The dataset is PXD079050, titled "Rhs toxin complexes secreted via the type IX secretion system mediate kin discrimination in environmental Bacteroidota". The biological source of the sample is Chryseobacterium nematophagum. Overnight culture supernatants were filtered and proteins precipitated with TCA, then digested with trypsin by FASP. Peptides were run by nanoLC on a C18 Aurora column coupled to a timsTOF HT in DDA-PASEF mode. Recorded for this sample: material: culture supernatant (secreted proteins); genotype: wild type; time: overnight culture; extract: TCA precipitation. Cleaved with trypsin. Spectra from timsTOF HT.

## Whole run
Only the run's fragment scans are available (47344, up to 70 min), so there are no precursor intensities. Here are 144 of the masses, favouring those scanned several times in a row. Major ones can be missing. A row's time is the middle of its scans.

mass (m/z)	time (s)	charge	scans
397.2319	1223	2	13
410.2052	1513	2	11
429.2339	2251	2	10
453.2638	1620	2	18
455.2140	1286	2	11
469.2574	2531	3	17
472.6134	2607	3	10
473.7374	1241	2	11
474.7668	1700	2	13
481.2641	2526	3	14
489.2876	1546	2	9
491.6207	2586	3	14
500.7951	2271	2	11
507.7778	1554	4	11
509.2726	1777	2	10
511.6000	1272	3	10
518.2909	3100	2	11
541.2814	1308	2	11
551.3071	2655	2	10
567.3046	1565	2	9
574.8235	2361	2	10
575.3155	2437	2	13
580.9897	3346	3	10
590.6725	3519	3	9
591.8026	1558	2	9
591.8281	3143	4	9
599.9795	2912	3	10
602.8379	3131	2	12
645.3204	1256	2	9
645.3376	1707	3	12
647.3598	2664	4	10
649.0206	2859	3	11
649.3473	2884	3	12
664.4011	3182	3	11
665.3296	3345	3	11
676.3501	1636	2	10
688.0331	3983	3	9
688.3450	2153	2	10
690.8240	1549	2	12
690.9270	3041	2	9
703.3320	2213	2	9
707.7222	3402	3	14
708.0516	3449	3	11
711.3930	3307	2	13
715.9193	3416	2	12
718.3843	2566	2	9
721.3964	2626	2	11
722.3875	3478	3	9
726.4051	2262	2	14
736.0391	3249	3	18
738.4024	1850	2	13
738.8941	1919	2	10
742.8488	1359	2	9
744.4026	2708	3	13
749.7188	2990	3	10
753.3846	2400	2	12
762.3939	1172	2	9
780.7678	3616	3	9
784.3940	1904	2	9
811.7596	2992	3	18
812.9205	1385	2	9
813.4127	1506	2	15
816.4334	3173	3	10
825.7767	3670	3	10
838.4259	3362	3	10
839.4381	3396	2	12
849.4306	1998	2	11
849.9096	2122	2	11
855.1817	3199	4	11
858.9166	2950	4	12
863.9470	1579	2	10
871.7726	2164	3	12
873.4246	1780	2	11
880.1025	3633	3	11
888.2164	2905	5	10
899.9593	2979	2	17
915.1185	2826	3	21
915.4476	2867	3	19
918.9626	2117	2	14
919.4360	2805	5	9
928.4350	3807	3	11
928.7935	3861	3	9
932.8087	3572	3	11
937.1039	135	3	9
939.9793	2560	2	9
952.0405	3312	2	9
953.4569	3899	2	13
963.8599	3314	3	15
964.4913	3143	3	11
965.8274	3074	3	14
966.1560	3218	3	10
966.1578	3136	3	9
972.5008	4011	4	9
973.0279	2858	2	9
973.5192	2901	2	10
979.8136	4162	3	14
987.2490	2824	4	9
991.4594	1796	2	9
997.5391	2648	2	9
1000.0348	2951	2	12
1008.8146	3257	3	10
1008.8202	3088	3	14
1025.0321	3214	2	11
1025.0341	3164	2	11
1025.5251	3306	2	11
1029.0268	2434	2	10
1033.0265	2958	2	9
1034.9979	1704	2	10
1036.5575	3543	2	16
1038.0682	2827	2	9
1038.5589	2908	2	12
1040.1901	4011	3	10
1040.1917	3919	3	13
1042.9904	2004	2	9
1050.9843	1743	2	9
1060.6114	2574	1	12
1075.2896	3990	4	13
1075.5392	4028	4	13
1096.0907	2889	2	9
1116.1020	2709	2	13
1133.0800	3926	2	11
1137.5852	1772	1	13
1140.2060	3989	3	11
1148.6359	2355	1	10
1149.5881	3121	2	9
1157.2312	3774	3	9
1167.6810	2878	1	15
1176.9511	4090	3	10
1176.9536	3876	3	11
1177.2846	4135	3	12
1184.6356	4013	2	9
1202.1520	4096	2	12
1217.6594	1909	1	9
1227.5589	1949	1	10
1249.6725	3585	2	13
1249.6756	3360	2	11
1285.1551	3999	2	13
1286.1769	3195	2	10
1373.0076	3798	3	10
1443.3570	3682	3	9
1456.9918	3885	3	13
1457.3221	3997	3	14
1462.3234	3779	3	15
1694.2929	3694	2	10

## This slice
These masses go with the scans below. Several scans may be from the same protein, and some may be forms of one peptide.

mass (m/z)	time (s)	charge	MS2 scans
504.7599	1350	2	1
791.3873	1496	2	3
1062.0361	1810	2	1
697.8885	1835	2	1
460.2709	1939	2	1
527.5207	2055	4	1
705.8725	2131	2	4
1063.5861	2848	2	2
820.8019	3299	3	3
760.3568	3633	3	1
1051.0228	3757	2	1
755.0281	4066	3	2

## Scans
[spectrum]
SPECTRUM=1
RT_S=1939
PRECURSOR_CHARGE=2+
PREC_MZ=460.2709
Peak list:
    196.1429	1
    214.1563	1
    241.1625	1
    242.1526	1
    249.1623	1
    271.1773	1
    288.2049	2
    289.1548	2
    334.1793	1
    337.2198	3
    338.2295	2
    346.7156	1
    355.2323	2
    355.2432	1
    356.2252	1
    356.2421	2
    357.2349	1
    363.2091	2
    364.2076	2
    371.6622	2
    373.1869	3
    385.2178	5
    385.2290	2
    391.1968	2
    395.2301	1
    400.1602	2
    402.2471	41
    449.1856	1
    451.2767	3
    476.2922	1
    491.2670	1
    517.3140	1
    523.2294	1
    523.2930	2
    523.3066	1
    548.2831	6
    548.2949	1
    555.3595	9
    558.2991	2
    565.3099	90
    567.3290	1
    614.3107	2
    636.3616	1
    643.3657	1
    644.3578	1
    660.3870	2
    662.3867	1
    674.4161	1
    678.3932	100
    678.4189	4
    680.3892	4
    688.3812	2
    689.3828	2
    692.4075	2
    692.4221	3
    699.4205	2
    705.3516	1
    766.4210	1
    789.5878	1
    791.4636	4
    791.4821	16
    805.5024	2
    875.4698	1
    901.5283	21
Ions assigned:
288.20  y2 +IR
402.25  y4 +GG
565.31  y5 +Y
678.39  y6 +L
791.48  y7 +L
242.15  b2 +QL
355.23  b3 +L
271.18  y2-NH3
385.22  y4-NH3
548.28  y5-NH3
337.22  b3-H2O
558.30  b5-NH3
214.16  a2
334.18  LYG internal
391.20  LYGG internal
Potential peptides:
1) QLLYGGIR (prob. 0.75)
2) QLLYGGLR (prob. 0.25)
The I/L forms fit the peaks equally well.

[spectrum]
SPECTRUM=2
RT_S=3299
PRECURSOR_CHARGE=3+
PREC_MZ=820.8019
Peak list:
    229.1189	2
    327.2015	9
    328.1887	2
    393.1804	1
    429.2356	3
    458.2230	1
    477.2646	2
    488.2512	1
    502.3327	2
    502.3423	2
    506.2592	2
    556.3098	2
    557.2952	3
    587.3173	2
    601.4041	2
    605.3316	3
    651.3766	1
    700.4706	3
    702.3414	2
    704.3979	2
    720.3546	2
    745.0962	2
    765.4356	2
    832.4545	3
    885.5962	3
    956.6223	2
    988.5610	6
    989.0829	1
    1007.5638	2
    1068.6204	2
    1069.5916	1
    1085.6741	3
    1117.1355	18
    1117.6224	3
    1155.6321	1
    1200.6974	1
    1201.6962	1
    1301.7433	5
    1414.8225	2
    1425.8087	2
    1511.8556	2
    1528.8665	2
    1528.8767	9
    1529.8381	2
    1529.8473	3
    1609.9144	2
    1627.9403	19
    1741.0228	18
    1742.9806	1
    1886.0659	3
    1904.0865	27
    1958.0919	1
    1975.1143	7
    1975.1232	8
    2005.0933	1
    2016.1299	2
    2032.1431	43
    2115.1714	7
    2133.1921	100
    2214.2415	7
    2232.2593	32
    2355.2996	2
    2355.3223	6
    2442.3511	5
Ions assigned:
502.33  y4
601.40  y5 +V
700.47  y6 +V
885.60  y8 +GK
956.62  y9 +A
1085.67  y10 +E
1200.70  y11 +D
1301.74  y12 +T
651.38  y12 2+
1414.82  y13 +I
1528.87  y14 +N
1627.94  y15 +V
1741.02  y16 +L
1904.09  y17 +Y
1975.12  y18 +A
2032.14  y19 +G
2133.19  y20 +T
2232.26  y21 +V
327.20  b3 +NLV
556.31  b6 +TGA
832.45  b8 +YL
1511.86  y14-NH3
1609.91  y15-H2O
1886.07  y17-H2O
1007.56  y19-H2O 2+
2115.17  y20-H2O
2214.24  y21-H2O
702.34  b7-NH3
393.18  TGAY internal
1201.70  y11 isotope
Potential peptides:
1) NLVTGAYLVNITDEAGKVVLNKK isolated at M+1 (prob. 0.90)

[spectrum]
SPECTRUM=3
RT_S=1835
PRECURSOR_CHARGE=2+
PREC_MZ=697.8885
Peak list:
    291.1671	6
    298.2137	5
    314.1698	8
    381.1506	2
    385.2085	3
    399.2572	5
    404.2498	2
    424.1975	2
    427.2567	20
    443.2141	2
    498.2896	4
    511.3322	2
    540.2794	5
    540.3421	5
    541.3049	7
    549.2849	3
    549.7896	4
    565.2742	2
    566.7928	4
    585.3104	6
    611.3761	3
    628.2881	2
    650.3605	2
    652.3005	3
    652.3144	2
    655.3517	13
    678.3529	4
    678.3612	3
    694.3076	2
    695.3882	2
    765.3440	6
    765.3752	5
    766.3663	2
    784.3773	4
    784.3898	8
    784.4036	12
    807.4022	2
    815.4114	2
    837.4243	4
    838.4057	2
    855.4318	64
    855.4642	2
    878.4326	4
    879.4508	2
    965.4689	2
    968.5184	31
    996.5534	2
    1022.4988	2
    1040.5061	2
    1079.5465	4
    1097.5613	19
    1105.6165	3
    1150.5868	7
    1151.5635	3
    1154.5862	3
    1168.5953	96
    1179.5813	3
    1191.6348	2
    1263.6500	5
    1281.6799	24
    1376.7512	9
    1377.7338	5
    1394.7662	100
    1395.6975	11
Ions assigned:
291.17  y3 +SGK
404.25  y4 +L
541.30  y5 +H
655.35  y6 +N
784.39  y7 +E
855.43  y8 +A
968.52  y9 +I
1097.56  y10 +E
549.28  y10 2+
1168.60  y11 +A
1281.68  y12 +I
298.21  b3 +IIA
427.26  b4 +E
540.34  b5 +I
611.38  b6 +A
1191.63  b11
838.41  y8-NH3
1079.55  y10-H2O
540.28  y10-H2O 2+
1150.59  y11-H2O
1151.56  y11-NH3
1263.65  y12-H2O
837.42  b8-NH3
399.26  a4
1394.77  precursor
314.17  IAE internal
381.15  ENH internal
385.21  AEIA internal
443.21  EIAE internal
Potential peptides:
1) IIAEIAENHLSGK (prob. 0.99)

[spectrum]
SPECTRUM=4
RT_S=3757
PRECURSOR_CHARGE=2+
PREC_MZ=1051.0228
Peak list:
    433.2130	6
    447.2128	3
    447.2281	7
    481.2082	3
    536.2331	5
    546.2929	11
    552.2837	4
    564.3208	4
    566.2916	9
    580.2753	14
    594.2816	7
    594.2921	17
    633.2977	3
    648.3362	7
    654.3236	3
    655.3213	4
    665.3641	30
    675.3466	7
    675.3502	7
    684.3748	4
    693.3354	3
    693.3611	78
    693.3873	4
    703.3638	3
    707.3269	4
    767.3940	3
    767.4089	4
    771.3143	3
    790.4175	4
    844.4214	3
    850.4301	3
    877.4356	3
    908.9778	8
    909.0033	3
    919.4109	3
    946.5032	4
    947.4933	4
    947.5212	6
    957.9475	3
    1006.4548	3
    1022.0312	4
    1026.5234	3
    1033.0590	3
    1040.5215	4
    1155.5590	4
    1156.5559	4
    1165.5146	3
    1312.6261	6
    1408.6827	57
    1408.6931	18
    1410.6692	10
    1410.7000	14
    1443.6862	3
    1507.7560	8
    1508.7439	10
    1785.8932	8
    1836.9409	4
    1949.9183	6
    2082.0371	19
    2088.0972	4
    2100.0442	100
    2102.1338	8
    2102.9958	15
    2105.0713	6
Ions assigned:
654.32  y6
767.41  y7 +L
1040.52  y9 +SW
1155.56  y10 +D
1408.68  y13 +PGV
1507.76  y14 +V
447.23  b4
594.29  b5 +F
693.36  b6 +V
790.42  b7 +P
946.50  b9 +GV
675.35  b6-H2O
665.36  a6
433.21  GEFV internal
481.21  FGEF internal
1156.56  y10 isotope
Potential peptides:
1) LFGEFVPGVDSWLSASYAR (prob. 0.90)

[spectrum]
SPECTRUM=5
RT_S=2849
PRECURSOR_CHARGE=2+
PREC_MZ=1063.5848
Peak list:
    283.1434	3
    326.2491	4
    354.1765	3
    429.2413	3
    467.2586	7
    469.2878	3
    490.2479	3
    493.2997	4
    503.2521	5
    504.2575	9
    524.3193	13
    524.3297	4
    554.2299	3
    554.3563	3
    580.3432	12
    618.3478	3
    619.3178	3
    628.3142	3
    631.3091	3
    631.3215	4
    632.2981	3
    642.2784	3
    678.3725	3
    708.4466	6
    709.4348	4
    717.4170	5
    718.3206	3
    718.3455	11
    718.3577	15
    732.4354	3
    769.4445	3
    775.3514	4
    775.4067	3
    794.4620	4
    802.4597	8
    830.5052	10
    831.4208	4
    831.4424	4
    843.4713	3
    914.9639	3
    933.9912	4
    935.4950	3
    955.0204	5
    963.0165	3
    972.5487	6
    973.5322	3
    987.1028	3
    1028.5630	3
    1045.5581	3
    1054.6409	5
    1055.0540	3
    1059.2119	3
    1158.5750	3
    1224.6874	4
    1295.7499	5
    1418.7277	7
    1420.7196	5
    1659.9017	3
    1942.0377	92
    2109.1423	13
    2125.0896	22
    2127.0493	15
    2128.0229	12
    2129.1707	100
Ions assigned: no assignments
Potential peptides: no peptide assigned

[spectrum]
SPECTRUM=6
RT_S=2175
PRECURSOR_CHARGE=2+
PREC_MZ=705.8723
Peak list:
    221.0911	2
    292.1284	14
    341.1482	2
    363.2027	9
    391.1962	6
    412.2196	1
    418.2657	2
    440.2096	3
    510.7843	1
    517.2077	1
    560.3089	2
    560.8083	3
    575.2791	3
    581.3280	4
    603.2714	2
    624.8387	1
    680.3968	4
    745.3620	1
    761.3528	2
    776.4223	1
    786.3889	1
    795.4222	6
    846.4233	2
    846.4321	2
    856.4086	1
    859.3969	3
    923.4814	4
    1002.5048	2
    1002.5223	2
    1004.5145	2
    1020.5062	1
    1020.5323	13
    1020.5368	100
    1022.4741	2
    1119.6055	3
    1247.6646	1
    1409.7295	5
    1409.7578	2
Ions assigned:
418.27  y4
581.33  y5 +Y
680.40  y6 +V
795.42  y7 +D
923.48  y8 +Q
1020.54  y9 +P
1119.61  y10 +V
560.31  y10 2+
1247.66  y12 +GA
221.09  b2 +YG
292.13  b3 +A
391.20  b4 +V
1002.52  y9-H2O
363.20  a4
560.81  y10 2+ isotope
Potential peptides:
1) YGAVPQDVYTGLK (prob. 0.99)

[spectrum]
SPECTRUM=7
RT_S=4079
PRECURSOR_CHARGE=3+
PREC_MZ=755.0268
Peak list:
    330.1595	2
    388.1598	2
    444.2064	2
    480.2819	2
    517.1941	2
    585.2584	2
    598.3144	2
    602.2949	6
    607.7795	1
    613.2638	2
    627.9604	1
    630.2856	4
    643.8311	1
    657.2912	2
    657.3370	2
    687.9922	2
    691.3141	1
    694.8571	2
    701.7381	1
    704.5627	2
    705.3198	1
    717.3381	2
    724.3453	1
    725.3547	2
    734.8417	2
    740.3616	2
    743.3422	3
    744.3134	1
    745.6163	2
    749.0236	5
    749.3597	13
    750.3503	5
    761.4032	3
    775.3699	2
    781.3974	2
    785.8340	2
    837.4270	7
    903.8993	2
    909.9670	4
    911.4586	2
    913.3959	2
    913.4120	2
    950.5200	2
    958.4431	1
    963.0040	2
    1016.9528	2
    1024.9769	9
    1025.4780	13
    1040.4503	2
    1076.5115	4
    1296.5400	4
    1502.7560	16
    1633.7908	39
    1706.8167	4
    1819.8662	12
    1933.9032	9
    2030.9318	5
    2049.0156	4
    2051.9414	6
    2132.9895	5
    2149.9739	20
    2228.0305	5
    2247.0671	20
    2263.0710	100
Ions assigned:
480.28  y4
724.35  y6 +DE
837.43  y7 +L
950.52  y8 +I
694.86  y12 2+
1502.76  y13 +N
1633.79  y14 +M
1819.87  y15 +W
1933.90  y16 +N
1024.98  y17 2+ +D
2149.97  y18 +T
330.16  b3 +LTD
444.21  b4 +N
630.29  b5 +W
657.29  b11 2+
958.44  y16-H2O 2+
2030.93  y17-H2O
2132.99  y18-NH3
613.26  b5-NH3
744.31  b6-NH3
1296.54  b11-NH3
705.32  b12-NH3 2+
602.29  a5
749.02  precursor-H2O 3+
749.36  precursor-NH3 3+
2263.07  precursor
1025.48  y17 2+ isotope
Potential peptides:
1) LTDNWMNSVDHILDEYLGK (prob. 0.99)

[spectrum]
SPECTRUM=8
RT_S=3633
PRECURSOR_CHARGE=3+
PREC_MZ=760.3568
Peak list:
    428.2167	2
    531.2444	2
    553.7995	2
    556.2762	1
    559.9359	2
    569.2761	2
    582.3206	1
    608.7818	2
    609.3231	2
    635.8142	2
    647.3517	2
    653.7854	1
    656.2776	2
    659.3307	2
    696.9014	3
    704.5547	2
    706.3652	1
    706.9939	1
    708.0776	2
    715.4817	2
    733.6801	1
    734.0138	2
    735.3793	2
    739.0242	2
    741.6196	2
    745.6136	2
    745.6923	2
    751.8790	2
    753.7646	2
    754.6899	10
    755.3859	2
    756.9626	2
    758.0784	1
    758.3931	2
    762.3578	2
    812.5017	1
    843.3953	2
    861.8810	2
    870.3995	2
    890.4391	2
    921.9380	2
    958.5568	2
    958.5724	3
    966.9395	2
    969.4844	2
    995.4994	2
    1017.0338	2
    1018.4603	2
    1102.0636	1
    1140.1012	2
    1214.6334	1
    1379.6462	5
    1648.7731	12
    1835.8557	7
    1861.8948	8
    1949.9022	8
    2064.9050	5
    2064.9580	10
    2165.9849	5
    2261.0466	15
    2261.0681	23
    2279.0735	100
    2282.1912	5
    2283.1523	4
Compared with scan 7, the neutral mass is about 15.99 Da heavier. Shifted by that mass: that scan's y15 to 1835.86, y16 to 1949.90, y18 to 2165.98.
Ions assigned:
609.32  y5
751.88  y13 2+
1835.86  y15 +WM[Oxidation]
1949.90  y16 +N
2064.96  y17 +D
2165.98  y18 +T
966.94  y16-NH3 2+
656.28  b11-H2O 2+
739.02  precursor-CH4SO 3+
754.69  precursor-NH3 3+
2279.07  precursor
Potential peptides:
1) LTDNWM[Oxidation]NSVDHILDEYLGK (prob. 0.90)

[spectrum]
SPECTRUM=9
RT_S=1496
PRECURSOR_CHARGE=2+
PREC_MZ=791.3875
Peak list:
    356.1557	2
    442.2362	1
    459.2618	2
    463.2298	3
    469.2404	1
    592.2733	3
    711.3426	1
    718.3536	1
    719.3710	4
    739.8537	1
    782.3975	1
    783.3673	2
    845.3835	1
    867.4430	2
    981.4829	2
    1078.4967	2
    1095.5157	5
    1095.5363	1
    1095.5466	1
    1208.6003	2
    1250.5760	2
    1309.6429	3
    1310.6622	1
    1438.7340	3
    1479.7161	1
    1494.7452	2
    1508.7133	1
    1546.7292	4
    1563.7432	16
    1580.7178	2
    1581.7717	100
Ions assigned:
463.23  y4
592.27  y5 +E
867.44  y7 +FK
981.48  y8 +N
1095.52  y9 +N
1208.60  y10 +L
1309.64  y11 +T
719.37  y12 2+ +Q
1494.75  y13 +G
1250.58  b11
1078.50  y9-NH3
356.16  b4-H2O
469.24  b5-H2O
845.38  b8-NH3
782.40  precursor-H2O 2+
Potential peptides:
1) SGQTLNNFKEMQGK (prob. 0.99)

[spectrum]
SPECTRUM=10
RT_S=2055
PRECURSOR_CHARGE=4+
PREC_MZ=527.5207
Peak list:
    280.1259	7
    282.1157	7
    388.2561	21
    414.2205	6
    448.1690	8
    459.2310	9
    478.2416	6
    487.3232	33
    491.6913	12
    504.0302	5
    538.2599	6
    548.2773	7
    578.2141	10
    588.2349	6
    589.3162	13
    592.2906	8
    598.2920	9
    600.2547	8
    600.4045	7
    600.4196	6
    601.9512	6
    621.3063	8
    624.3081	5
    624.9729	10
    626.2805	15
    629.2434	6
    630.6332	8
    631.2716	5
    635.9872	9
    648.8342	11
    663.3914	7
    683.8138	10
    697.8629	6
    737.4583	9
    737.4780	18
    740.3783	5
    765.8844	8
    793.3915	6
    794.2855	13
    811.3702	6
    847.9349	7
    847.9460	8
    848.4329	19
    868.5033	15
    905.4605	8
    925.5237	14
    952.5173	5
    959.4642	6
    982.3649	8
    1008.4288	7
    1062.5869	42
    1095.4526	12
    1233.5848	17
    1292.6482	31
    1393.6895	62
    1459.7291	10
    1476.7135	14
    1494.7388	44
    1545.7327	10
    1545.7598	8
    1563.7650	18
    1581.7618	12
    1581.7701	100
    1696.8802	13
Ions assigned:
388.26  y4
487.32  y5 +V
600.40  y6 +I
737.46  y7 +H
868.50  y8 +M
925.52  y9 +G
1062.59  y10 +H
589.32  y11 2+ +D
1292.65  y12 +D
1393.69  y13 +T
1494.74  y14 +T
1581.77  y15 +S
847.93  y16 2+ +L
630.63  b18 3+
1476.71  y14-H2O
1563.77  y15-H2O
Potential peptides:
1) ALNNLSTTDDHGMHIVGLAK (prob. 0.99)

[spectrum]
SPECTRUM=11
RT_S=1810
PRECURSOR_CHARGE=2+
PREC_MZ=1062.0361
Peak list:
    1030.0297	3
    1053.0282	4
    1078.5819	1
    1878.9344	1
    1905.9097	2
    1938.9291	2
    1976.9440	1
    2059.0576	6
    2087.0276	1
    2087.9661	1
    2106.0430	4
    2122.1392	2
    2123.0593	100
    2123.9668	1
Ions assigned:
1078.58  y10
1938.93  y18
1905.91  b18
1976.94  b19 +A
1030.03  precursor-CH4SO 2+
1053.03  precursor-H2O 2+
2123.06  precursor
Potential peptides:
1) ALNNLSTTDDHGM[Oxidation]HIVGLAK (prob. 0.60)

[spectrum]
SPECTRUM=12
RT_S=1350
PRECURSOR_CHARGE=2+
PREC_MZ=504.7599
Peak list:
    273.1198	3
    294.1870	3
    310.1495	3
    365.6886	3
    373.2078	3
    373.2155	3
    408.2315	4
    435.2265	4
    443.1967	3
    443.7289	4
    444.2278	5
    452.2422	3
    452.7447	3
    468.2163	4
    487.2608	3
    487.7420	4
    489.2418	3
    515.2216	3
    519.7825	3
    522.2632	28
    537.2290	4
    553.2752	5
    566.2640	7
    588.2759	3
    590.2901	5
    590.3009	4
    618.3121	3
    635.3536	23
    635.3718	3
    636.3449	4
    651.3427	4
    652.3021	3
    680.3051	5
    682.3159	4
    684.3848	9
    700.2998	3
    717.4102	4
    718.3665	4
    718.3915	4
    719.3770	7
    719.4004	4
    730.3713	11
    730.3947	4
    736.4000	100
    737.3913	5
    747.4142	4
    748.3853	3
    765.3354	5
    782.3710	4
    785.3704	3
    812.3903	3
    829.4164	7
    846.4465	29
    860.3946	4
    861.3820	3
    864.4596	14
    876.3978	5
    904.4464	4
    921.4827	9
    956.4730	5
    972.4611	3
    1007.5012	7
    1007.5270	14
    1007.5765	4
Against scan 9, the neutral mass is about 573.26 Da lighter. Shifted by that mass: scan 9's y7 to 294.19 (y2 here), y8 to 408.23 (y3 here), y9 to 522.26 (y4 here), y10 to 635.35 (y5 here), y11 to 736.40 (y6 here).
Ions assigned:
294.19  y2 +FK
408.23  y3 +N
522.26  y4 +N
635.35  y5 +L
736.40  y6 +T
864.46  y7 +Q
921.48  y8 +G
273.12  b3 +SGQ
487.26  b5 +TL
718.39  y6-H2O
719.38  y6-NH3
846.45  y7-H2O
904.45  y8-NH3
452.24  y8-H2O 2+
Potential peptides:
1) SGQTLNNFK (prob. 0.99)

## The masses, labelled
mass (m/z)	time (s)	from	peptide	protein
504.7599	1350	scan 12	SGQTLNNFK	Aminopeptidase (A0A3M7LC71)
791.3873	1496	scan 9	SGQTLNNFKEMQGK	Aminopeptidase (A0A3M7LC71)
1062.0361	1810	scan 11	ALNNLSTTDDHGM[Oxidation]HIVGLAK (uncertain)	Aminopeptidase (A0A3M7LC71), if the peptide is right
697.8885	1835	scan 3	IIAEIAENHLSGK	S1/P1 Nuclease (A0A3M7L8B2)
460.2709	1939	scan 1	QLLYGGIR (I or L uncertain)	S1/P1 Nuclease (A0A3M7L8B2)
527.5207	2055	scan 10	ALNNLSTTDDHGMHIVGLAK	Aminopeptidase (A0A3M7LC71)
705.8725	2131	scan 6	YGAVPQDVYTGLK	Aminopeptidase (A0A3M7LC71)
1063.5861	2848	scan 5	unknown	-
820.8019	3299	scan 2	NLVTGAYLVNITDEAGKVVLNKK isolated at M+1	T9SS C-terminal target domain-containing protein (A0A3M7LGI3)
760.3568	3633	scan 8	LTDNWM[Oxidation]NSVDHILDEYLGK	Aminopeptidase (A0A3M7LC71)
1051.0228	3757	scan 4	LFGEFVPGVDSWLSASYAR	TonB-dependent receptor (A0A3M7TKK6)
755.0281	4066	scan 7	LTDNWMNSVDHILDEYLGK	Aminopeptidase (A0A3M7LC71)

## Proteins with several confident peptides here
- Scans 1 and 3: 2 peptides of S1/P1 Nuclease (D1632_11475, A0A3M7L8B2). These scans cover residues 30-42 and 247-254 of its 263 residues.
- Scans 6, 7, 8, 9, 10 and 12: 5 peptides of Aminopeptidase (D1632_08475, A0A3M7LC71). These scans cover residues 126-152, 169-187 and 320-339 of its 400 residues. Scan 11 may belong here too.